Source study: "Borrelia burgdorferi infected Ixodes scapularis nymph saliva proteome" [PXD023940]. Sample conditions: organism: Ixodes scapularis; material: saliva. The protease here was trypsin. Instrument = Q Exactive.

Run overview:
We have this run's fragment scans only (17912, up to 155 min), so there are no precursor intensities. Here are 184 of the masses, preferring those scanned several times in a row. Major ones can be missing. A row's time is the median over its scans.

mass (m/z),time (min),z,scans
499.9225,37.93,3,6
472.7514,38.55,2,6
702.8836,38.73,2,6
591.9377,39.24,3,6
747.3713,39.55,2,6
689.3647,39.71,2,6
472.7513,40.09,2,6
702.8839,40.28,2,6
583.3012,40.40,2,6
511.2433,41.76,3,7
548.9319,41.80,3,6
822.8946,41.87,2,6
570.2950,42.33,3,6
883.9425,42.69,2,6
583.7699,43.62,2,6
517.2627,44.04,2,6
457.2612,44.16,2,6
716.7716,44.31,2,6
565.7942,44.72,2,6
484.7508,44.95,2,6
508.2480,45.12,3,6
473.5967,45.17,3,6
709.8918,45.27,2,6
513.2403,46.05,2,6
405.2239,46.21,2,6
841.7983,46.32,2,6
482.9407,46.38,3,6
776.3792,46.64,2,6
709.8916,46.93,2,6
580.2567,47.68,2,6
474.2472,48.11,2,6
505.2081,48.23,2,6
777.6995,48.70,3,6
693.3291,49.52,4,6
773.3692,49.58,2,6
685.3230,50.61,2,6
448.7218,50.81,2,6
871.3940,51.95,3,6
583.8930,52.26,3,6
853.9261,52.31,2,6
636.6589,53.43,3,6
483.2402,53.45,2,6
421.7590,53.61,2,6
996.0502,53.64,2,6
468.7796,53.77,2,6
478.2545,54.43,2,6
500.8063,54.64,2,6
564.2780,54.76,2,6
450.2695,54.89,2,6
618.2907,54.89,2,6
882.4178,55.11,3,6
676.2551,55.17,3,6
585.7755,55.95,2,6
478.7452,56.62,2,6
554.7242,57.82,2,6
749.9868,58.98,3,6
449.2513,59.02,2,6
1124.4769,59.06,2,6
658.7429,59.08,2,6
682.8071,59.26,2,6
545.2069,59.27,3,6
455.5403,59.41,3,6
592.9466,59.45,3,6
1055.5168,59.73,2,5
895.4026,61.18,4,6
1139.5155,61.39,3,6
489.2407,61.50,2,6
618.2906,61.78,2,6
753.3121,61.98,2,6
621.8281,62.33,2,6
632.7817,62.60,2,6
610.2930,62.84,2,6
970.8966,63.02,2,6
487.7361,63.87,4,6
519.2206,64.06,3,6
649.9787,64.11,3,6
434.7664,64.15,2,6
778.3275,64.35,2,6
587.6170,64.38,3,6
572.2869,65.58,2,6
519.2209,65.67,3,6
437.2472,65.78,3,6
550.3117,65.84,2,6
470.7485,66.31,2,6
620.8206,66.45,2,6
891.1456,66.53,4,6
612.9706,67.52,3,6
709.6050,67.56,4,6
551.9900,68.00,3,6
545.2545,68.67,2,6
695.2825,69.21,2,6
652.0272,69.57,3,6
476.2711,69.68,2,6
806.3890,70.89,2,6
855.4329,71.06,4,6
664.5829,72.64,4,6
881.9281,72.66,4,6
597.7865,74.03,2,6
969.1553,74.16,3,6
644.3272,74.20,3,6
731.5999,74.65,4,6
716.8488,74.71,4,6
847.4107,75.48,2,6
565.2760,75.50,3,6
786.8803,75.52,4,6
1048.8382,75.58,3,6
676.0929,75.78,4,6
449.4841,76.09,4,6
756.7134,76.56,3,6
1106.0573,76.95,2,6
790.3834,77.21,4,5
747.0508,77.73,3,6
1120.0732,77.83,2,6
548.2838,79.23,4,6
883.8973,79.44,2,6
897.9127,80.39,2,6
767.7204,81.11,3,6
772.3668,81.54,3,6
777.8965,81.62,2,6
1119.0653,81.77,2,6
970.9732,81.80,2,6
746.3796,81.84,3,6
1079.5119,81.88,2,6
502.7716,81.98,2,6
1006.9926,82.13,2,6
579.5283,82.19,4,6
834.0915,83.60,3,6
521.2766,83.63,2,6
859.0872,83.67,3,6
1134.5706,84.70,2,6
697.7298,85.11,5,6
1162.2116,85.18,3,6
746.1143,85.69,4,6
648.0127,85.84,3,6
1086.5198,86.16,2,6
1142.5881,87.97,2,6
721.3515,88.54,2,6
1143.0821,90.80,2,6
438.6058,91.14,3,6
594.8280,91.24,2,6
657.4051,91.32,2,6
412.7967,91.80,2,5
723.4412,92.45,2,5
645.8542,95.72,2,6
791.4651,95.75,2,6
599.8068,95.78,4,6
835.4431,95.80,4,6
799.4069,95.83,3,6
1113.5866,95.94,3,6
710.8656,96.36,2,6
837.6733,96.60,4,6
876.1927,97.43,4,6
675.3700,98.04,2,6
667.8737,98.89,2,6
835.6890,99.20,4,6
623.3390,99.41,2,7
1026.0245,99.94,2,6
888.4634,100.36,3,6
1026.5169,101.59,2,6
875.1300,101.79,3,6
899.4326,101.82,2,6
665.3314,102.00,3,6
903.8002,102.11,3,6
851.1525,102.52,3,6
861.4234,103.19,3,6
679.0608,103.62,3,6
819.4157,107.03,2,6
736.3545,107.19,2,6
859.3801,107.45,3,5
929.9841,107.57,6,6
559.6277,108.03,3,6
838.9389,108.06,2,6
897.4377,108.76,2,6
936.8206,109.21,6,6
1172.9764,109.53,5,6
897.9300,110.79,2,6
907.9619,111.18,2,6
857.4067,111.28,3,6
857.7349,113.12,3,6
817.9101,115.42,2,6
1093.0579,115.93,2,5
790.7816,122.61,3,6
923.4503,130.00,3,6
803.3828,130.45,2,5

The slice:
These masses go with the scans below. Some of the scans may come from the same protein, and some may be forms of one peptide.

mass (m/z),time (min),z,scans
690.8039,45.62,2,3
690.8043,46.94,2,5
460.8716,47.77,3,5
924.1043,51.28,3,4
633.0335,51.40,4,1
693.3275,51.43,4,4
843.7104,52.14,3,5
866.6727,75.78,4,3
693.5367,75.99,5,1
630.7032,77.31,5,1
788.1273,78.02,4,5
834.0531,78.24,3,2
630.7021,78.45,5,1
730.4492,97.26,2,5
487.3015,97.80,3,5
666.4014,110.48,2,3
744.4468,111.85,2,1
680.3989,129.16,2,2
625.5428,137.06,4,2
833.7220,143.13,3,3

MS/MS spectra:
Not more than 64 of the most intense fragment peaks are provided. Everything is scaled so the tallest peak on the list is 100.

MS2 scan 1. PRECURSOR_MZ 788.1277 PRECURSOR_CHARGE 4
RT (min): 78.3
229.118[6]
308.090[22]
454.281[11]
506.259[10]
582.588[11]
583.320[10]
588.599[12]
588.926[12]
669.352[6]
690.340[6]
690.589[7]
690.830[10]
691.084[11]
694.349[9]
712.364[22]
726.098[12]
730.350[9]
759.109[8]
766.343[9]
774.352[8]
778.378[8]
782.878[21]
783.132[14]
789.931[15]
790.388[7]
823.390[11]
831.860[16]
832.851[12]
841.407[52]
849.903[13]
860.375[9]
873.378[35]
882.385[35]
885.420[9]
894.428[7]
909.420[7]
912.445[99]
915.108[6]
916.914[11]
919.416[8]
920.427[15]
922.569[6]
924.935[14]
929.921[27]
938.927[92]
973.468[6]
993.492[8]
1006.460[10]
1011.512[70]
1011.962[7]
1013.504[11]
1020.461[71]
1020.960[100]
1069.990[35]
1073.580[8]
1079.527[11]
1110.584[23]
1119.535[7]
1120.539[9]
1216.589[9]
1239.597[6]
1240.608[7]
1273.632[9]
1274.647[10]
Top hit: [Gln->pyro-Glu]-QFHVREEGLHGNC[Carbamidomethyl]DTLYVVAEEEGHLK [0.99]
Source protein: Putative vitellogenin-2 (A0A4D5RG15)
Ions assigned:
454.281 → y4
506.259 → y9++
583.320 → y5
588.599 → b15+++
694.349 → y6-H2O
712.364 → y6
774.352 → b13++
823.390 → y7-H2O
831.860 → b14++
841.407 → y7
873.378 → b15-H2O++
882.385 → b15++
894.428 → y8-H2O
909.420 → b7
912.445 → y8
929.921 → b16-H2O++
938.927 → b16++
993.492 → y9-H2O
1011.512 → y9
1020.461 → b17++
1020.960 → b17++ iso1
1069.990 → b18++
1079.527 → b9
1110.584 → y10
1119.535 → b19++
1216.589 → b10

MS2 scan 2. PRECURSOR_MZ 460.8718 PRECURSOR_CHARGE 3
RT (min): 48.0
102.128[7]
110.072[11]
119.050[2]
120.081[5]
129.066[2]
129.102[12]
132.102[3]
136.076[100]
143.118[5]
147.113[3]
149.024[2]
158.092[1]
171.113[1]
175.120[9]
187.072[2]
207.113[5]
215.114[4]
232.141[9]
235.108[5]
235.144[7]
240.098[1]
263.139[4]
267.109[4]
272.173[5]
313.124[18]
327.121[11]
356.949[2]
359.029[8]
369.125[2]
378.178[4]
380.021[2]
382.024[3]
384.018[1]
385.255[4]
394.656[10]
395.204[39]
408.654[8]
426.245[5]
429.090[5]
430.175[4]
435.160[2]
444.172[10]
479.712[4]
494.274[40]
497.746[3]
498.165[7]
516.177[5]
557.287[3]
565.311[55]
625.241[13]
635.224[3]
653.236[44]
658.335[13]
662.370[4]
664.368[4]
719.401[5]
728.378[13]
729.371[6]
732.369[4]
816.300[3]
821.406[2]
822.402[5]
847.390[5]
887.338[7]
Top hit: C[Pyro-carbamidomethyl]DKEHYAVYGR [0.70]
Source protein: Putative vitellogenin-2 (A0A4D5RG15), if the peptide is right
Ions assigned:
110.072 → immonium H
136.076 → immonium Y
143.118 → internal-AV-CO
158.092 → y1-NH3
171.113 → internal-AV
175.120 → y1
207.113 → internal-YA-CO
215.114 → y2-NH3
232.141 → y2
235.108 → internal-YA
235.144 → internal-VY-CO
263.139 → internal-VY
267.109 → internal-EH
327.121 → b5++
369.125 → b3-H2O
378.178 → y3-NH3
395.204 → y3
408.654 → b6++
430.175 → internal-EHY
444.172 → b7++
494.274 → y4
497.746 → y8++
498.165 → b4-H2O
516.177 → b4
565.311 → y5
625.241 → a5
635.224 → b5-H2O
653.236 → b5
728.378 → y6
816.300 → b6
887.338 → b7

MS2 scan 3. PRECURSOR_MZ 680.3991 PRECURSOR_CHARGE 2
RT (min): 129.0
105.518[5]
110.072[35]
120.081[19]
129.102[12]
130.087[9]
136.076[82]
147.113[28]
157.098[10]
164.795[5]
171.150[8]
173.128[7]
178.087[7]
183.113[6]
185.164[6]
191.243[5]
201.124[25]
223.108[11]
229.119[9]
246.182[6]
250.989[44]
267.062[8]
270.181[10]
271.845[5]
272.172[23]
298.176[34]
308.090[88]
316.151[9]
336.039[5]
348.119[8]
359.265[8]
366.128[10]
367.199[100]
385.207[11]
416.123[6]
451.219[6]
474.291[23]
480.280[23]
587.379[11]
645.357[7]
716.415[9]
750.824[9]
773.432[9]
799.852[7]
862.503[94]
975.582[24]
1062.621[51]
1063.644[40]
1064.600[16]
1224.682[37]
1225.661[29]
Top hit: [Formyl]-GVLSIFQLDLVK [0.80]
Source protein: Putative vitellogenin-2 (A0A4D5RG15), if the peptide is right
Ions assigned:
120.081 → immonium F
129.102 → y1-H2O
130.087 → y1-NH3
147.113 → y1
157.098 → a2
173.128 → internal-LS-CO
183.113 → internal-LS-H2O
201.124 → internal-LS
229.119 → internal-LD
246.182 → y2
270.181 → a3
298.176 → b3
359.265 → y3
367.199 → b4-H2O
385.207 → b4
474.291 → y4
480.280 → b5-H2O
587.379 → y5
645.357 → b6
773.432 → b7
862.503 → y7
975.582 → y8
1062.621 → y9

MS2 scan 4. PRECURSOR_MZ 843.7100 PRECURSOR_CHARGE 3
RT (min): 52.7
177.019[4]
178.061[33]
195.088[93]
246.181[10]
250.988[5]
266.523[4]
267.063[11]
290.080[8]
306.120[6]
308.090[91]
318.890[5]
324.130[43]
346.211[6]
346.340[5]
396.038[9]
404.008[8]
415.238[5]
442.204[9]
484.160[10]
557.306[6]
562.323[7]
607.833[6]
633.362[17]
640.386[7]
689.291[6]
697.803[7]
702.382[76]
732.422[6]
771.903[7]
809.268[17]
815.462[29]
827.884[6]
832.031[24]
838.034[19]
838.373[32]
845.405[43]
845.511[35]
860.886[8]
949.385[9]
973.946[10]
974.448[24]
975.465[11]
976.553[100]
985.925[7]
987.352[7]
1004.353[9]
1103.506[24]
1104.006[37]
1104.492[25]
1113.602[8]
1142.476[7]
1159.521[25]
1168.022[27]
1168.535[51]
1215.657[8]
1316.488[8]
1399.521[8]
Top hit: GHEC[Carbamidomethyl]VDC[Carbamidomethyl]EAQETHPFVATSQVK [0.99]
Source protein: Putative vitellogenin-2 (A0A4D5RG15)
Ions assigned:
195.088 → b2
246.181 → y2
306.120 → b3-H2O
324.130 → b3
415.238 → internal-PFVA
484.160 → b4
557.306 → y10++
562.323 → y5
607.833 → y11++
633.362 → y6
732.422 → y7
771.903 → y14++
838.034 → precursor-NH3+++
838.373 → precursor-NH3+++ iso1
973.946 → y17++
976.553 → y9
1103.506 → y19++
1104.006 → y19++ iso1
1113.602 → y10
1142.476 → b20++
1159.521 → y20-NH3++
1168.022 → y20++

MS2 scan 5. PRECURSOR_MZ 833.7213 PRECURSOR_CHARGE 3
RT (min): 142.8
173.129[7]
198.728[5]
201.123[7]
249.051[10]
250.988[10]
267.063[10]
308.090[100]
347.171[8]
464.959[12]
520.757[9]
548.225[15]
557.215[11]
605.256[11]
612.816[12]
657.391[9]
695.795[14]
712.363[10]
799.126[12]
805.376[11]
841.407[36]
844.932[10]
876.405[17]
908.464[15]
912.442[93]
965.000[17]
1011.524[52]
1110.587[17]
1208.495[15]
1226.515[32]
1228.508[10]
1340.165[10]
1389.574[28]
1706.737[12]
Relative to scan 1, this peptide measures about 650.34 Da lighter. Shared peaks include that scan's y6, y7, y8, y9 and y10. Shifted by that mass, divided by the ion's charge: scan 1's b15++ to 557.215 (b10++ here).
Top hit: EEGLHGNC[Carbamidomethyl]DTLYVVAEEEGHLK [0.90]
Source protein: Putative vitellogenin-2 (A0A4D5RG15)
Ions assigned:
557.215 → b10++
712.363 → y6
841.407 → y7
912.442 → y8
1011.524 → y9
1110.587 → y10
1208.495 → b11-H2O
1226.515 → b11
1389.574 → b12

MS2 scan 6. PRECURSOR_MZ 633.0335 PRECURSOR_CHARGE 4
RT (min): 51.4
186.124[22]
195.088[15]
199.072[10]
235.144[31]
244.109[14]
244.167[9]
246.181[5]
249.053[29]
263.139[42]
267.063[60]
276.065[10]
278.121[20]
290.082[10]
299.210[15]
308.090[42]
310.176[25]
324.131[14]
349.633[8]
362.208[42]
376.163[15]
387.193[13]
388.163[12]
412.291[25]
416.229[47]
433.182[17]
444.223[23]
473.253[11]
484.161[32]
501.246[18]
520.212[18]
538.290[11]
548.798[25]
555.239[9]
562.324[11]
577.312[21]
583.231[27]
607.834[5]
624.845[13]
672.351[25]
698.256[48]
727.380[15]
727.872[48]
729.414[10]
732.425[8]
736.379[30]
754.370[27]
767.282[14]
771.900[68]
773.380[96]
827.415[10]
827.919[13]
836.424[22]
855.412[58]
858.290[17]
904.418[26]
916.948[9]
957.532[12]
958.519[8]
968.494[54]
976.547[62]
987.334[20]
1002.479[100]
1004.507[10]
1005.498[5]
Same neutral mass as scan 4, in a different charge state. The peaks in common include scan 4's b3, b4, y2, y5, y7, y9, y11++ and y14++.
Top hit: GHEC[Carbamidomethyl]VDC[Carbamidomethyl]EAQETHPFVATSQVK [0.99]
Source protein: Putative vitellogenin-2 (A0A4D5RG15)
Ions assigned:
195.088 → b2
246.181 → y2
324.131 → b3
349.633 → b6++
484.161 → b4
548.798 → y10-NH3++
555.239 → a5
562.324 → y5
583.231 → b5
607.834 → y11++
672.351 → y12++
698.256 → b6
727.380 → y13-H2O++
727.872 → y13-NH3++
732.425 → y7
736.379 → y13++
771.900 → y14++
827.415 → y15-H2O++
827.919 → y15-H2O++ iso1
836.424 → y15++
858.290 → b7
976.547 → y9
987.334 → b8
Further peaks fit a co-eluting peptide: LGKLTTDVEYK (2+), giving b3 299.210, y2 310.176, b4 412.291, y4 538.290, b7 729.414, y7 855.412, b9 957.532, y8 968.494

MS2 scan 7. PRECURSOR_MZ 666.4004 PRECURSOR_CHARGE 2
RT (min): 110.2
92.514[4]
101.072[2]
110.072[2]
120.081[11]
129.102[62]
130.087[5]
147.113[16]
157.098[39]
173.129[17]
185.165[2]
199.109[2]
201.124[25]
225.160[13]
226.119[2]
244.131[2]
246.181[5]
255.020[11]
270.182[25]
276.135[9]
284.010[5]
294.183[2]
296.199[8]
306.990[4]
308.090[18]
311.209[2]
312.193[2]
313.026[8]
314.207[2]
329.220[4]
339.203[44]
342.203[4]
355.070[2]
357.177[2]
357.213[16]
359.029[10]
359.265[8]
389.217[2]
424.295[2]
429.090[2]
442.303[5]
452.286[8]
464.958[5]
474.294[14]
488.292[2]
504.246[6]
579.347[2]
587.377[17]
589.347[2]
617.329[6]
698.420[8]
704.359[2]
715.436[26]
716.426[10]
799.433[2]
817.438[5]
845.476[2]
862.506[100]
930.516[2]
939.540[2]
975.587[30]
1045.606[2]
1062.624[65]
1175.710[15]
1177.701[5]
Top hit: GVLSIFQLDLVK [0.99]
Source protein: Putative vitellogenin-2 (A0A4D5RG15)
Ions assigned:
101.072 → immonium Q
120.081 → immonium F
129.102 → a2
130.087 → y1-NH3
147.113 → y1
157.098 → b2
173.129 → internal-LS-CO
201.124 → internal-LS
246.181 → y2
270.182 → b3
276.135 → internal-FQ
296.199 → internal-LSI-H2O
314.207 → internal-LSI
329.220 → a4
339.203 → b4-H2O
342.203 → internal-LDL
357.177 → internal-QLD
357.213 → b4
359.265 → y3
389.217 → internal-IFQ
452.286 → b5-H2O
474.294 → y4
504.246 → internal-FQLD
579.347 → y10-H2O++
587.377 → y5
715.436 → y6
845.476 → y7-NH3
862.506 → y7
975.587 → y8
1062.624 → y9
1175.710 → y10

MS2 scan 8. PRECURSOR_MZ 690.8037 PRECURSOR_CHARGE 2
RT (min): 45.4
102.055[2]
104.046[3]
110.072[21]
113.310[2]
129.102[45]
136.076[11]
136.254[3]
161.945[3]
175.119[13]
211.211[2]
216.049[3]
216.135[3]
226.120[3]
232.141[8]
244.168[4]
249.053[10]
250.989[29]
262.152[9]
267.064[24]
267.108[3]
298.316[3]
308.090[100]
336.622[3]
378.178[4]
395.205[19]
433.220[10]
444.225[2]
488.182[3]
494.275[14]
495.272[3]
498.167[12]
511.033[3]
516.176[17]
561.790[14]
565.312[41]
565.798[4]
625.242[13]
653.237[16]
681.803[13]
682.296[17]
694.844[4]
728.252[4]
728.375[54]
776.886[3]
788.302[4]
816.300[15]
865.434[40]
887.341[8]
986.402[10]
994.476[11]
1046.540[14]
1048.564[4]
Top hit: C[Pyro-carbamidomethyl]DKEHYAVYGR [0.75]
Source protein: Putative vitellogenin-2 (A0A4D5RG15), if the peptide is right
Ions assigned:
102.055 → immonium E
110.072 → immonium H
136.076 → immonium Y
175.119 → y1
232.141 → y2
267.108 → internal-EH
378.178 → y3-NH3
395.205 → y3
433.220 → y7++
488.182 → a4
494.275 → y4
498.167 → b4-H2O
516.176 → b4
561.790 → y9++
565.312 → y5
625.242 → a5
653.237 → b5
681.803 → precursor-H2O++
682.296 → precursor-NH3++
728.375 → y6
788.302 → a6
816.300 → b6
865.434 → y7
887.341 → b7
986.402 → b8
994.476 → y8

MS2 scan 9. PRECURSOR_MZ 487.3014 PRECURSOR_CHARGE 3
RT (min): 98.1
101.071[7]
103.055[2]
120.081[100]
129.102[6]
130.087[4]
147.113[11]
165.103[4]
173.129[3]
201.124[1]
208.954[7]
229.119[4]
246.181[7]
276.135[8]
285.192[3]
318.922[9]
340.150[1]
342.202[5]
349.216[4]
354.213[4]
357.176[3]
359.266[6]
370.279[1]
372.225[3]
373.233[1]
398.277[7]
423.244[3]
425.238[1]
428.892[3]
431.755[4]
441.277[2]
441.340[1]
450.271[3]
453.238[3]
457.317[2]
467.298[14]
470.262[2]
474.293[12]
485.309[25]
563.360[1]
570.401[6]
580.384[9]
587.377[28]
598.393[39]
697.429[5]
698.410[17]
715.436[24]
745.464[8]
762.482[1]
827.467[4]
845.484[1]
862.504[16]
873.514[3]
Relative to scan 7, the neutral mass is about 128.10 Da heavier. Recurring here: scan 7's y1, y2, y3, y4, y5, y6 and y7. Shifted by that mass: that scan's b2 to 285.192 (b3 here), b3 to 398.277 (b4 here), b4 to 485.309 (b5 here).
Top hit: KGVLSIFQLDLVK [0.99]
Source protein: Putative vitellogenin-2 (A0A4D5RG15)
Ions assigned:
101.071 → immonium Q
120.081 → immonium F
129.102 → y1-H2O
130.087 → y1-NH3
147.113 → y1
173.129 → internal-LS-CO
201.124 → internal-LS
229.119 → internal-LD
246.181 → y2
276.135 → internal-FQ
285.192 → b3
342.202 → internal-LDL
349.216 → y6-H2O++
357.176 → internal-QLD
359.266 → y3
370.279 → a4
373.233 → b7++
398.277 → b4
423.244 → y7-NH3++
431.755 → y7++
457.317 → a5
467.298 → b5-H2O
470.262 → internal-QLDL
474.293 → y4
485.309 → b5
570.401 → a6
580.384 → b6-H2O
587.377 → y5
598.393 → b6
697.429 → y6-H2O
698.410 → y6-NH3
715.436 → y6
745.464 → b7
845.484 → y7-NH3
862.504 → y7
873.514 → b8

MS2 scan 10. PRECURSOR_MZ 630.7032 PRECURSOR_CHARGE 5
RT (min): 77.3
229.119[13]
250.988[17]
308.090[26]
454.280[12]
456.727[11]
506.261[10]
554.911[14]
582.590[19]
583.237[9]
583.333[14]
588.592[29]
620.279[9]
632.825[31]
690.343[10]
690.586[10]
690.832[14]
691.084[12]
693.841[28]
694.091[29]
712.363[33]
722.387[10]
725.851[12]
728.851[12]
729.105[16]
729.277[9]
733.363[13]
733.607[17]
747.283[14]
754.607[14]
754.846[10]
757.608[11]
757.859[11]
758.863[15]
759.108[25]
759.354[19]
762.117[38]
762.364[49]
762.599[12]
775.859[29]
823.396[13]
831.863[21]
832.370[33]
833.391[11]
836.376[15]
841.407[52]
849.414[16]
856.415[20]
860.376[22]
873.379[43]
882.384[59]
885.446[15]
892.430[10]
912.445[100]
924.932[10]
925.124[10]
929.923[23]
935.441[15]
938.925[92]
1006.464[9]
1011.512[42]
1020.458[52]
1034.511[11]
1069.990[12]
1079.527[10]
The same neutral mass as scan 1, at another charge. The peaks in common include scan 1's b17++, b18++, y4, y6, y7, y8, y9 and y9++.
Top hit: [Gln->pyro-Glu]-QFHVREEGLHGNC[Carbamidomethyl]DTLYVVAEEEGHLK [0.90]
Source protein: Putative vitellogenin-2 (A0A4D5RG15)
Ions assigned:
454.280 → y4
456.727 → y8++
506.261 → y9++
554.911 → b14+++
588.592 → b15+++
712.363 → y6
762.364 → b6-H2O
823.396 → y7-H2O
831.863 → b14++
832.370 → b14++ iso1
841.407 → y7
873.379 → b15-H2O++
882.384 → b15++
912.445 → y8
929.923 → b16-H2O++
938.925 → b16++
1011.512 → y9
1020.458 → b17++
1069.990 → b18++
1079.527 → b9

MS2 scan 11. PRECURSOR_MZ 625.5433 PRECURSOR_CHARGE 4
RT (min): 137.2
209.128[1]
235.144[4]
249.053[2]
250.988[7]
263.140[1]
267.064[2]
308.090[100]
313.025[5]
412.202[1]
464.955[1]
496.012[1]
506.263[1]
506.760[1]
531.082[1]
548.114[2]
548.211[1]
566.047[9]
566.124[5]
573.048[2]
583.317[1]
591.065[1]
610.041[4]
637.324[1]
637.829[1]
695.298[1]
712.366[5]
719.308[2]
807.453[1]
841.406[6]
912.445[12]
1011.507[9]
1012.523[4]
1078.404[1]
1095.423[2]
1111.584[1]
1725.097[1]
Same neutral mass as scan 5, at another charge, but 6 min earlier. Shared peaks include scan 5's y6, y7, y8 and y9.
Top hit: EEGLHGNC[Carbamidomethyl]DTLYVVAEEEGHLK [0.90]
Source protein: Putative vitellogenin-2 (A0A4D5RG15)
Ions assigned:
412.202 → y7-H2O++
506.263 → y9++
548.211 → b10-H2O++
583.317 → y5
637.324 → y11++
637.829 → y11++ iso1
695.298 → b12++
712.366 → y6
719.308 → b7-H2O
841.406 → y7
912.445 → y8
1011.507 → y9
1095.423 → b10-H2O

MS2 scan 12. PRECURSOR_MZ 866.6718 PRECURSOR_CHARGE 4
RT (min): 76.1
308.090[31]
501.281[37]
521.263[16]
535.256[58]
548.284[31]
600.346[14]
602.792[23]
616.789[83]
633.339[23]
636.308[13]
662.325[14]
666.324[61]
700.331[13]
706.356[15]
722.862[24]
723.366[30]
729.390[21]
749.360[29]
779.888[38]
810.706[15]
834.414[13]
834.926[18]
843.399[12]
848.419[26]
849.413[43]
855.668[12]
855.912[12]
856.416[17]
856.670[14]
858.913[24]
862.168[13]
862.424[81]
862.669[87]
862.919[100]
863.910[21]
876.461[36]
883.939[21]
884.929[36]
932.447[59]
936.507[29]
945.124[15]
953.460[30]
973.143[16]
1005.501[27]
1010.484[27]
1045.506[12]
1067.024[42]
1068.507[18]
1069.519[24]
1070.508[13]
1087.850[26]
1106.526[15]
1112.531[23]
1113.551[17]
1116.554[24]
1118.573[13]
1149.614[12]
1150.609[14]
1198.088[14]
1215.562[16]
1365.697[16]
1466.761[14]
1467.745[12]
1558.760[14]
Top hit: YRLDGTPEHYVINHAC[Carbamidomethyl]ATSENVFRPFGQGK [0.99]
Source protein: Putative vitellogenin-2 (A0A4D5RG15)
Ions assigned:
535.256 → b9++
548.284 → b4
616.789 → b10++
633.339 → y6
666.324 → b11++
700.331 → b18+++
706.356 → b6
722.862 → b12++
723.366 → b12++ iso1
779.888 → b13++
843.399 → b22+++
848.419 → b14++
849.413 → y15++
862.168 → precursor-H2O++++
862.424 → precursor-NH3++++
862.669 → precursor-NH3++++ iso1
862.919 → precursor-NH3++++ iso2
883.939 → b15++
884.929 → y16++
932.447 → b8
936.507 → y8
953.460 → y17++
1010.484 → y18++
1067.024 → y19++
1069.519 → b9
1106.526 → b29+++
1116.554 → y20++
1149.614 → y10
1150.609 → y10 iso1
1198.088 → y21++
1215.562 → b10-NH3
1365.697 → y12
1466.761 → y13
1558.760 → b13

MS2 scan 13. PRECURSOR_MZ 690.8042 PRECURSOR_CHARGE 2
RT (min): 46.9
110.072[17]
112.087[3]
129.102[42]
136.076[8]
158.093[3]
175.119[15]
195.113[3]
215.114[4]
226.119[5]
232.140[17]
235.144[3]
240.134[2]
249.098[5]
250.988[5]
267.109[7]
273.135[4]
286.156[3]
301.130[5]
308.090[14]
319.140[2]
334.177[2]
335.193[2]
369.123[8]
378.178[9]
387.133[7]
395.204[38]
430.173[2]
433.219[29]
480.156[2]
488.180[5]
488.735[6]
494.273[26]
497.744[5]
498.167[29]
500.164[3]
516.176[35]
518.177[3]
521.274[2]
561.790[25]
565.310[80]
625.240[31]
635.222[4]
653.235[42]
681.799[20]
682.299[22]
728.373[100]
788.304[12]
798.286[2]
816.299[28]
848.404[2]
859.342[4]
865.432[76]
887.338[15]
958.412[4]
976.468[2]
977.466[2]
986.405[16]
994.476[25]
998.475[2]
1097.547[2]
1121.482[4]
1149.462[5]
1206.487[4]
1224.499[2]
Top hit: C[Pyro-carbamidomethyl]DKEHYAVYGR [0.75]
Source protein: Putative vitellogenin-2 (A0A4D5RG15), if the peptide is right
Ions assigned:
110.072 → immonium H
112.087 → immonium R-NH3
136.076 → immonium Y
158.093 → y1-NH3
175.119 → y1
215.114 → y2-NH3
232.140 → y2
249.098 → internal-EH-H2O
267.109 → internal-EH
273.135 → internal-HY-CO
301.130 → internal-HY
334.177 → internal-YAV
369.123 → b3-H2O
378.178 → y3-NH3
387.133 → b3
395.204 → y3
430.173 → internal-EHY
433.219 → y7++
488.180 → a4
488.735 → y8-H2O++
494.273 → y4
497.744 → y8++
498.167 → b4-H2O
516.176 → b4
561.790 → y9++
565.310 → y5
625.240 → a5
635.222 → b5-H2O
653.235 → b5
681.799 → precursor-H2O++
682.299 → precursor-H2O++ iso1
728.373 → y6
788.304 → a6
798.286 → b6-H2O
816.299 → b6
848.404 → y7-NH3
859.342 → a7
865.432 → y7
887.338 → b7
958.412 → a8
976.468 → y8-H2O
977.466 → y8-H2O iso1
986.405 → b8
994.476 → y8
1149.462 → b9
1206.487 → b10

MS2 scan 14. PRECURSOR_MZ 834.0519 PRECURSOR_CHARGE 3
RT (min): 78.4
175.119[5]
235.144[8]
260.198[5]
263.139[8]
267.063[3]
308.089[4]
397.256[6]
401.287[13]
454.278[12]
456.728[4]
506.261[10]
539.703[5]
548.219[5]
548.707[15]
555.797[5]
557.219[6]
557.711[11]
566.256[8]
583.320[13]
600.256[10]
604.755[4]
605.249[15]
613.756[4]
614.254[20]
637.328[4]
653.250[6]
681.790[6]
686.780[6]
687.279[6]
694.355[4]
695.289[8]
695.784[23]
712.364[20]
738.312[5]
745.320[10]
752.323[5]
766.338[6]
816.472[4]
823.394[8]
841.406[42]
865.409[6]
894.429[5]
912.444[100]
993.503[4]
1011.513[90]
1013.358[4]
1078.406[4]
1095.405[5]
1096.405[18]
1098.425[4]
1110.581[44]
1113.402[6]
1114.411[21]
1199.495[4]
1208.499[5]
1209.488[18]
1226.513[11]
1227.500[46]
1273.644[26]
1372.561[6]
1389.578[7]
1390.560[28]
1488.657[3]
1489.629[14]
Against scan 11, the neutral mass is about 0.99 Da heavier. Shared peaks include that scan's y5, y6, y7, y8, y9, y9++ and y11++. Shifted by that mass, divided by the ion's charge: scan 11's b12++ to 695.784.
Top hit: EEGLHGN[Deamidated]C[Carbamidomethyl]DTLYVVAEEEGHLK [0.95]
Source protein: Putative vitellogenin-2 (A0A4D5RG15)
Ions assigned:
235.144 → internal-YV-CO
260.198 → y2
263.139 → internal-YV
397.256 → y3
454.278 → y4
456.728 → y8++
506.261 → y9++
548.707 → b10-H2O++
555.797 → y10++
557.711 → b10++
566.256 → b5
583.320 → y5
605.249 → b11-H2O++
614.254 → b11++
637.328 → y11++
686.780 → b12-H2O++
687.279 → b12-H2O++ iso1
694.355 → y6-H2O
695.784 → b12++
712.364 → y6
738.312 → b7
745.320 → b13++
823.394 → y7-H2O
841.406 → y7
894.429 → y8-H2O
912.444 → y8
993.503 → y9-H2O
1011.513 → y9
1013.358 → b9
1096.405 → b10-H2O
1110.581 → y10
1114.411 → b10
1199.495 → a11
1209.488 → b11-H2O
1227.500 → b11
1273.644 → y11
1372.561 → b12-H2O
1390.560 → b12
1489.629 → b13

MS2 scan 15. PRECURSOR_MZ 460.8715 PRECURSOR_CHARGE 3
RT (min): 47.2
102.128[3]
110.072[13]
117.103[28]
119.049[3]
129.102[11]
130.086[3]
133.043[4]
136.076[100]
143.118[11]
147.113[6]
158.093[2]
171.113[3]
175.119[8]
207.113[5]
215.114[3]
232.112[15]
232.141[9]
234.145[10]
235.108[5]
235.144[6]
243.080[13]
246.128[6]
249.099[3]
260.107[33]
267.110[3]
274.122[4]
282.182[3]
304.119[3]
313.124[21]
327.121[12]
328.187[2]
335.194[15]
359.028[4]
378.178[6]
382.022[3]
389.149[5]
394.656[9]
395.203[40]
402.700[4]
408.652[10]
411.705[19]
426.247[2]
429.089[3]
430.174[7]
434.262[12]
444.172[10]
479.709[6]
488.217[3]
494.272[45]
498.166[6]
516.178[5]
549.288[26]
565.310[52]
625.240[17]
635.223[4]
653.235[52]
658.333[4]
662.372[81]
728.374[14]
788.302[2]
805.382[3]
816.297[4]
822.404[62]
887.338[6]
Top hit: C[Pyro-carbamidomethyl]DKEHYAVYGR [0.70]
Source protein: Putative vitellogenin-2 (A0A4D5RG15), if the peptide is right
Ions assigned:
110.072 → immonium H
136.076 → immonium Y
143.118 → internal-AV-CO
158.093 → y1-NH3
171.113 → internal-AV
175.119 → y1
207.113 → internal-YA-CO
215.114 → y2-NH3
232.141 → y2
235.108 → internal-YA
249.099 → internal-EH-H2O
267.110 → internal-EH
327.121 → b5++
378.178 → y3-NH3
395.203 → y3
408.652 → b6++
430.174 → internal-EHY
444.172 → b7++
494.272 → y4
498.166 → b4-H2O
516.178 → b4
565.310 → y5
625.240 → a5
635.223 → b5-H2O
653.235 → b5
728.374 → y6
788.302 → a6
816.297 → b6
887.338 → b7

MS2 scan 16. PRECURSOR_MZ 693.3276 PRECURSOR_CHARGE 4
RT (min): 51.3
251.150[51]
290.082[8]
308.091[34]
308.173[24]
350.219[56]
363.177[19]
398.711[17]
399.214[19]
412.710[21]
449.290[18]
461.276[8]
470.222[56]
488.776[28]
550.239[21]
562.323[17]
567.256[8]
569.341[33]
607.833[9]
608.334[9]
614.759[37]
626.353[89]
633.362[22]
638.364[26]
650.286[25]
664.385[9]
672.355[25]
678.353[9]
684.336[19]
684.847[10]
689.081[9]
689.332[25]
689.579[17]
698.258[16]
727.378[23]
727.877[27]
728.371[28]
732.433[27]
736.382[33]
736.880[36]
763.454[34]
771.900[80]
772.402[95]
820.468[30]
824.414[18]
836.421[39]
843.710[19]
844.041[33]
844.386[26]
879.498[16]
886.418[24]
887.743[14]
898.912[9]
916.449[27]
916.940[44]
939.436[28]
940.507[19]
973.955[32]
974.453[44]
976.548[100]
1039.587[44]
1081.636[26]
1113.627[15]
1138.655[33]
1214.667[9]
Relative to scan 4, the neutral mass is about 241.17 Da heavier. The peaks in common include scan 4's y5, y6, y7, y9, y10, y11++, y14++ and y17++.
Top hit: IKGHEC[Carbamidomethyl]VDC[Carbamidomethyl]EAQETHPFVATSQVK [0.99]
Source protein: Putative vitellogenin-2 (A0A4D5RG15)
Ions assigned:
290.082 → internal-EC[Carbamidomethyl]
308.173 → y6-H2O++
363.177 → b6++
412.710 → b7++
461.276 → y4
470.222 → b8++
488.776 → y9++
550.239 → b9++
562.323 → y5
607.833 → y11++
608.334 → y11++ iso1
614.759 → b10++
633.362 → y6
650.286 → b11++
672.355 → y12++
689.081 → precursor-NH3++++
689.332 → precursor-NH3++++ iso1
689.579 → precursor-NH3++++ iso2
727.378 → y13-H2O++
727.877 → y13-NH3++
732.433 → y7
736.382 → y13++
736.880 → y13++ iso1
771.900 → y14++
772.402 → y14++ iso1
824.414 → b7
836.421 → y15++
843.710 → y22+++
844.041 → y22+++ iso1
879.498 → y8
886.418 → y23+++
916.449 → y16++
939.436 → b8
973.955 → y17++
974.453 → y17++ iso1
976.548 → y9
1113.627 → y10
1214.667 → y11

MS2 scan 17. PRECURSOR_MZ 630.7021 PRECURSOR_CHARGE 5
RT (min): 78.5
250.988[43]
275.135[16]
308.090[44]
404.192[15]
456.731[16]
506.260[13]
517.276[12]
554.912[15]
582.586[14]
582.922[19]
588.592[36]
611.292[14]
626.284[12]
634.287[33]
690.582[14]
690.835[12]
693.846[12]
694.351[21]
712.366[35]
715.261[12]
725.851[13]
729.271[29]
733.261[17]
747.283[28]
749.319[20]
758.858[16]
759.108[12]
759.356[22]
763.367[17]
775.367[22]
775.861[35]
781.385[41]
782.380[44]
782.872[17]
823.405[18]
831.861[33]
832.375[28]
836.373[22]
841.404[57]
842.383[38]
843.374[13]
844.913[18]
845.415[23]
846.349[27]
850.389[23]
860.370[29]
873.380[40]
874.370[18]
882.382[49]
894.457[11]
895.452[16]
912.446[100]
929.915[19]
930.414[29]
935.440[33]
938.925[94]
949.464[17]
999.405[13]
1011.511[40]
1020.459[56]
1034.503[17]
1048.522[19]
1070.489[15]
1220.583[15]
Same precursor as scan 10. Recurring here: scan 10's b16++, b17++, y6, y7, y8, y8++, y9 and y9++.
Top hit: [Gln->pyro-Glu]-QFHVREEGLHGNC[Carbamidomethyl]DTLYVVAEEEGHLK [0.90]
Source protein: Putative vitellogenin-2 (A0A4D5RG15)
Ions assigned:
456.731 → y8++
506.260 → y9++
554.912 → b14+++
588.592 → b15+++
626.284 → b16+++
694.351 → y6-H2O
712.366 → y6
823.405 → y7-H2O
831.861 → b14++
841.404 → y7
873.380 → b15-H2O++
882.382 → b15++
912.446 → y8
929.915 → b16-H2O++
930.414 → b16-NH3++
938.925 → b16++
1011.511 → y9
1020.459 → b17++

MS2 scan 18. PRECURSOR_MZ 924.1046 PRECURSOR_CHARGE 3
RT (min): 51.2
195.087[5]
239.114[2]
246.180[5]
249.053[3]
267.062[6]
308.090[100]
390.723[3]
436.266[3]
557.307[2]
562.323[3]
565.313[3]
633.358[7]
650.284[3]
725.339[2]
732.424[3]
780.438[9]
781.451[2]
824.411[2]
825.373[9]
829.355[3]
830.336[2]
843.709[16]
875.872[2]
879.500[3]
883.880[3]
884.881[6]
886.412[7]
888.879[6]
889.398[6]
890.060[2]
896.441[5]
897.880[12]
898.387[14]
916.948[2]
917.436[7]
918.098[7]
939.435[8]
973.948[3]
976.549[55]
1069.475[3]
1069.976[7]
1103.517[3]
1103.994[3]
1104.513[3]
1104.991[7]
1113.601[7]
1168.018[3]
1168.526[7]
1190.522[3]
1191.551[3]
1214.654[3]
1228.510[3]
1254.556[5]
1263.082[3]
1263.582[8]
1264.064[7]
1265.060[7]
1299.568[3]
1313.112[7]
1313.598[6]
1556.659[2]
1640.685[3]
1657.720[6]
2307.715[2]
Same neutral mass as scan 16, in a different charge state and at about the same time. Shared peaks include scan 16's y6, y7, y8, y9, y11, y17++, y22+++ and y23+++.
Top hit: IKGHEC[Carbamidomethyl]VDC[Carbamidomethyl]EAQETHPFVATSQVK [0.99]
Source protein: Putative vitellogenin-2 (A0A4D5RG15)
Ions assigned:
195.087 → internal-GH
239.114 → internal-TH
246.180 → y2
436.266 → b4
557.307 → y10++
562.323 → y5
565.313 → b5
633.358 → y6
650.284 → b11++
725.339 → b6
732.424 → y7
824.411 → b7
829.355 → b14++
843.709 → y22+++
879.500 → y8
886.412 → y23+++
888.879 → b15-H2O++
897.880 → b15++
898.387 → b15++ iso1
918.098 → precursor-H2O+++
939.435 → b8
973.948 → y17++
976.549 → y9
1069.475 → b18++
1069.976 → b18++ iso1
1103.517 → y19++
1104.991 → b19++
1113.601 → y10
1168.018 → y20++
1168.526 → y20++ iso1
1190.522 → b21-NH3++
1214.654 → y11
1228.510 → b10
1254.556 → b22-NH3++
1263.082 → b22++
1263.582 → b22++ iso1
1265.060 → y22++
1299.568 → b11
1556.659 → b13
1640.685 → b14-NH3
1657.720 → b14

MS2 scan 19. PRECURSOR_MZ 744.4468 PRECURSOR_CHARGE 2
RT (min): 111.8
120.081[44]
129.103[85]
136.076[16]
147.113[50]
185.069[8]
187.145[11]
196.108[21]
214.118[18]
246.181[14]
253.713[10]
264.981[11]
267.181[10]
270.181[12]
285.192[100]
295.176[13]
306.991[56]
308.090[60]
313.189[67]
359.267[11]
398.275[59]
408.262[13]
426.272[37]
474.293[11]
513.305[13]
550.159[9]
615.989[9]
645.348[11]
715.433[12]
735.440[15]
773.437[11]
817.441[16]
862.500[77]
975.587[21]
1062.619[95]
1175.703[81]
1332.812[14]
Against scan 9, the neutral mass is about 28.00 Da heavier. Recurring here: that scan's y1, y2, y3, y4, y6 and y7. Shifted by that mass: scan 9's b3 to 313.189, b4 to 426.272, b5 to 513.305.
Top hit: [Formyl]-KGVLSIFQLDLVK [0.85]
Source protein: Putative vitellogenin-2 (A0A4D5RG15)
Ions assigned:
120.081 → immonium F
129.103 → a1
147.113 → y1
196.108 → b2-H2O
214.118 → b2
246.181 → y2
270.181 → internal-GVL
285.192 → a3
295.176 → b3-H2O
313.189 → b3
359.267 → y3
398.275 → a4
408.262 → b4-H2O
426.272 → b4
474.293 → y4
513.305 → b5
715.433 → y6
735.440 → precursor-H2O++
862.500 → y7
975.587 → y8
1062.619 → y9
1175.703 → y10

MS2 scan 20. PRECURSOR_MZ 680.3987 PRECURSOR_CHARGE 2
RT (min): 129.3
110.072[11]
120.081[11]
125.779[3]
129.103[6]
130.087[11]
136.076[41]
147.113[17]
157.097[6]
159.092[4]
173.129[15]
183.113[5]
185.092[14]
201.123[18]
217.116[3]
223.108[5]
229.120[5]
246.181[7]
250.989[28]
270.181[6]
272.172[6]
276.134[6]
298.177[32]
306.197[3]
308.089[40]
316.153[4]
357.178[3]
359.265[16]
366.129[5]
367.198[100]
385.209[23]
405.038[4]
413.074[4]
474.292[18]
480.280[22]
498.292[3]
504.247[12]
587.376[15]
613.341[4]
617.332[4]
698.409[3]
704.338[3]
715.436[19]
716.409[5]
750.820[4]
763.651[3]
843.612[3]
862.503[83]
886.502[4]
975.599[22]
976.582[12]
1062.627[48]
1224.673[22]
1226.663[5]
Relative to scan 7, this peptide measures about 28.00 Da heavier. Recurring here: that scan's y1, y2, y3, y4, y5, y6, y7 and y9. Shifted by that mass: that scan's b2 to 185.092, b3 to 298.177, b4 to 385.209.
Top hit: [Formyl]-GVLSIFQLDLVK [0.85]
Source protein: Putative vitellogenin-2 (A0A4D5RG15)
Ions assigned:
120.081 → immonium F
129.103 → y1-H2O
130.087 → y1-NH3
147.113 → y1
157.097 → a2
173.129 → internal-LS-CO
183.113 → internal-LS-H2O
185.092 → b2
201.123 → internal-LS
229.120 → internal-LD
246.181 → y2
270.181 → a3
276.134 → internal-FQ
298.177 → b3
357.178 → internal-QLD
359.265 → y3
367.198 → b4-H2O
385.209 → b4
474.292 → y4
480.280 → b5-H2O
498.292 → b5
504.247 → internal-FQLD
587.376 → y5
698.409 → y6-NH3
715.436 → y6
862.503 → y7
886.502 → b8
1062.627 → y9

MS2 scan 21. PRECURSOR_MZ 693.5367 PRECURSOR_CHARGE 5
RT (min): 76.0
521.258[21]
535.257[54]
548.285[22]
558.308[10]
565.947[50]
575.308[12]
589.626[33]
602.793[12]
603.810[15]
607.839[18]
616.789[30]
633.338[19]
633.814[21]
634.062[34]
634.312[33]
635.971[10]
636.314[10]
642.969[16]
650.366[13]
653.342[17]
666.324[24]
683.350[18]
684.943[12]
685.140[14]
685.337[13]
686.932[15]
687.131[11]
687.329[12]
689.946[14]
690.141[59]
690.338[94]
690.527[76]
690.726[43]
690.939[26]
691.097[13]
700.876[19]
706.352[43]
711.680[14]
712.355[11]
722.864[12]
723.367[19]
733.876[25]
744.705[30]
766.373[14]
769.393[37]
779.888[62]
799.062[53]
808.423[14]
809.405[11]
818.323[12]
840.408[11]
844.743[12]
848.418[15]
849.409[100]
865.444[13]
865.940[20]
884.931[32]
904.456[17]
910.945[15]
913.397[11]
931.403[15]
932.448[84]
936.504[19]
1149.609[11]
The same neutral mass as scan 12, in a different charge state and at about the same time. Shared peaks include scan 12's b12++, b13++, b14++, y6, y8, y10, y15++ and y16++.
Top hit: YRLDGTPEHYVINHAC[Carbamidomethyl]ATSENVFRPFGQGK [0.99]
Source protein: Putative vitellogenin-2 (A0A4D5RG15)
Ions assigned:
535.257 → b9++
548.285 → b4
565.947 → b14+++
575.308 → y10++
589.626 → b15+++
616.789 → b10++
633.338 → y6
635.971 → y17+++
642.969 → b16+++
666.324 → b11++
683.350 → y12++
690.141 → precursor-NH3^5
690.338 → precursor-NH3^5 iso1
706.352 → b6
711.680 → y19+++
722.864 → b12++
723.367 → b12++ iso1
733.876 → y13++
744.705 → y20+++
769.393 → y14++
779.888 → b13++
799.062 → y21+++
840.408 → y15-H2O++
844.743 → y22+++
848.418 → b14++
849.409 → y15++
884.931 → y16++
904.456 → a8
932.448 → b8
936.504 → y8
1149.609 → y10

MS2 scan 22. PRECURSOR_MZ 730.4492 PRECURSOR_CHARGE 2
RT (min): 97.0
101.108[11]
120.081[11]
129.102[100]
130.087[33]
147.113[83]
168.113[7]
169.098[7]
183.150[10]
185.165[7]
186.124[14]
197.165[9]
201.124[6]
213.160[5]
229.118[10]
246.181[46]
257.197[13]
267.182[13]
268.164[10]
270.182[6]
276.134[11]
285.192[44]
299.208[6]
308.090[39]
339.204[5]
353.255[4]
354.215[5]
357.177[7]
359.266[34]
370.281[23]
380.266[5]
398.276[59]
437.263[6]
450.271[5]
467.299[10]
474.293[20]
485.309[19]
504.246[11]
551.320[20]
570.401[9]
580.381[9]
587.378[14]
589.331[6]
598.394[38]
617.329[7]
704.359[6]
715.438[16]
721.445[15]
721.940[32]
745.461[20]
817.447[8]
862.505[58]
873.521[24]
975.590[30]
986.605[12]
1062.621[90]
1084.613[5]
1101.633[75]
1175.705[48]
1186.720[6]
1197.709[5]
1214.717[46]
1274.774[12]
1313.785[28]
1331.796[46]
The same neutral mass as scan 9, at another charge. Recurring here: scan 9's b8, y1, y2, y3, y4, y5, y6 and y7.
Top hit: KGVLSIFQLDLVK [0.99]
Source protein: Putative vitellogenin-2 (A0A4D5RG15)
Ions assigned:
101.108 → a1
120.081 → immonium F
129.102 → y1-H2O
130.087 → y1-NH3
147.113 → y1
168.113 → b2-H2O
169.098 → b2-NH3
185.165 → internal-VL-CO
186.124 → b2
201.124 → internal-LS
213.160 → internal-VL
229.118 → internal-LD
246.181 → y2
257.197 → a3
267.182 → b3-H2O
268.164 → b3-NH3
270.182 → internal-GVL
276.134 → internal-FQ
285.192 → b3
357.177 → internal-QLD
359.266 → y3
370.281 → a4
380.266 → b4-H2O
398.276 → b4
437.263 → b8++
467.299 → b5-H2O
474.293 → y4
485.309 → b5
504.246 → internal-FQLD
551.320 → b10++
570.401 → a6
580.381 → b6-H2O
587.378 → y5
598.394 → b6
715.438 → y6
721.445 → precursor-H2O++
721.940 → precursor-NH3++
745.461 → b7
862.505 → y7
873.521 → b8
975.590 → y8
986.605 → b9
1062.621 → y9
1084.613 → b10-NH3
1101.633 → b10
1175.705 → y10
1186.720 → a11
1214.717 → b11
1274.774 → y11
1313.785 → b12
1331.796 → y12

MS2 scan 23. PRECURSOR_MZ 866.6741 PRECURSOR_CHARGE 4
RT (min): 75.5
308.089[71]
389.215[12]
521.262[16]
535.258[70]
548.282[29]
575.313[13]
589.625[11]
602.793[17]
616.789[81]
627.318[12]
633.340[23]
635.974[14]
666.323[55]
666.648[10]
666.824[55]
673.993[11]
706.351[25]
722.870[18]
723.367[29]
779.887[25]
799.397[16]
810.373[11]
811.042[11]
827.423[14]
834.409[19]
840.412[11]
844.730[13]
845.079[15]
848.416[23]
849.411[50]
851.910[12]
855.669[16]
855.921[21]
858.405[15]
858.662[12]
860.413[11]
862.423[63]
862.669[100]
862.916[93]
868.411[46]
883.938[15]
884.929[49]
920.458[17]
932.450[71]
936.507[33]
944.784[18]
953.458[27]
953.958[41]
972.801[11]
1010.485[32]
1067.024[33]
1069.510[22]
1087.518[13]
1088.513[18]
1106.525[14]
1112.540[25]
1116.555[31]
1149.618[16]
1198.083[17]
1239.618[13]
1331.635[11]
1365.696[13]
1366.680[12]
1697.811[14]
The same precursor as scan 12. The peaks in common include scan 12's y12, y15++, y16++, y17++, y18++, y19++, y20++ and y21++.
Top hit: YRLDGTPEHYVINHAC[Carbamidomethyl]ATSENVFRPFGQGK [0.99]
Source protein: Putative vitellogenin-2 (A0A4D5RG15)
Ions assigned:
389.215 → y4
535.258 → b9++
548.282 → b4
575.313 → y10++
589.625 → b15+++
616.789 → b10++
633.340 → y6
635.974 → y17+++
666.323 → b11++
666.648 → b17+++
666.824 → b11++ iso1
673.993 → y18+++
706.351 → b6
722.870 → b12++
723.367 → b12++ iso1
779.887 → b13++
810.373 → b21+++
848.416 → b14++
849.411 → y15++
862.423 → precursor-NH3++++
862.669 → precursor-NH3++++ iso1
862.916 → precursor-NH3++++ iso2
883.938 → b15++
884.929 → y16++
932.450 → b8
936.507 → y8
953.458 → y17++
953.958 → y17++ iso1
972.801 → y26+++
1010.485 → y18++
1067.024 → y19++
1069.510 → b9
1087.518 → b28+++
1106.525 → b29+++
1116.555 → y20++
1149.618 → y10
1198.083 → y21++
1331.635 → b11
1365.696 → y12
1697.811 → y15

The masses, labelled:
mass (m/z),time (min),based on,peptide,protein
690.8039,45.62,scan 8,C[Pyro-carbamidomethyl]DKEHYAVYGR (uncertain),"Putative vitellogenin-2 (A0A4D5RG15), if the peptide is right"
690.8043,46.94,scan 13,C[Pyro-carbamidomethyl]DKEHYAVYGR (uncertain),"Putative vitellogenin-2 (A0A4D5RG15), if the peptide is right"
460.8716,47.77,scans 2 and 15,C[Pyro-carbamidomethyl]DKEHYAVYGR (uncertain),"Putative vitellogenin-2 (A0A4D5RG15), if the peptide is right"
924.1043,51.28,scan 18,IKGHEC[Carbamidomethyl]VDC[Carbamidomethyl]EAQETHPFVATSQVK,Putative vitellogenin-2 (A0A4D5RG15)
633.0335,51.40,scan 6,GHEC[Carbamidomethyl]VDC[Carbamidomethyl]EAQETHPFVATSQVK,Putative vitellogenin-2 (A0A4D5RG15)
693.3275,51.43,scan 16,IKGHEC[Carbamidomethyl]VDC[Carbamidomethyl]EAQETHPFVATSQVK,Putative vitellogenin-2 (A0A4D5RG15)
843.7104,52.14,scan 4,GHEC[Carbamidomethyl]VDC[Carbamidomethyl]EAQETHPFVATSQVK,Putative vitellogenin-2 (A0A4D5RG15)
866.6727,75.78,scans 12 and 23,YRLDGTPEHYVINHAC[Carbamidomethyl]ATSENVFRPFGQGK,Putative vitellogenin-2 (A0A4D5RG15)
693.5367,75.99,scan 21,YRLDGTPEHYVINHAC[Carbamidomethyl]ATSENVFRPFGQGK,Putative vitellogenin-2 (A0A4D5RG15)
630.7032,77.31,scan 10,[Gln->pyro-Glu]-QFHVREEGLHGNC[Carbamidomethyl]DTLYVVAEEEGHLK,Putative vitellogenin-2 (A0A4D5RG15)
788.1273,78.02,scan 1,[Gln->pyro-Glu]-QFHVREEGLHGNC[Carbamidomethyl]DTLYVVAEEEGHLK,Putative vitellogenin-2 (A0A4D5RG15)
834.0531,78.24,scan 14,EEGLHGN[Deamidated]C[Carbamidomethyl]DTLYVVAEEEGHLK,Putative vitellogenin-2 (A0A4D5RG15)
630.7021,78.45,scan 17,[Gln->pyro-Glu]-QFHVREEGLHGNC[Carbamidomethyl]DTLYVVAEEEGHLK,Putative vitellogenin-2 (A0A4D5RG15)
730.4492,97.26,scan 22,KGVLSIFQLDLVK,Putative vitellogenin-2 (A0A4D5RG15)
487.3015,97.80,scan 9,KGVLSIFQLDLVK,Putative vitellogenin-2 (A0A4D5RG15)
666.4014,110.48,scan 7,GVLSIFQLDLVK,Putative vitellogenin-2 (A0A4D5RG15)
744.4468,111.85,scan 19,[Formyl]-KGVLSIFQLDLVK,Putative vitellogenin-2 (A0A4D5RG15)
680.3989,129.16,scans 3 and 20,[Formyl]-GVLSIFQLDLVK,Putative vitellogenin-2 (A0A4D5RG15)
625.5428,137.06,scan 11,EEGLHGNC[Carbamidomethyl]DTLYVVAEEEGHLK,Putative vitellogenin-2 (A0A4D5RG15)
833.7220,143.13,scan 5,EEGLHGNC[Carbamidomethyl]DTLYVVAEEEGHLK,Putative vitellogenin-2 (A0A4D5RG15)

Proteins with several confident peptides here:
- Scans 1, 4, 5, 6, 7, 9, 10, 11, 12, 14, 16, 17, 18, 19, 20, 21, 22 and 23: 7 peptides of Putative vitellogenin-2 (A0A4D5RG15). These scans cover residues 128-140, 150-176 and 197-250 of its 1537 residues. Scans 2, 3, 8, 13 and 15 may belong here too.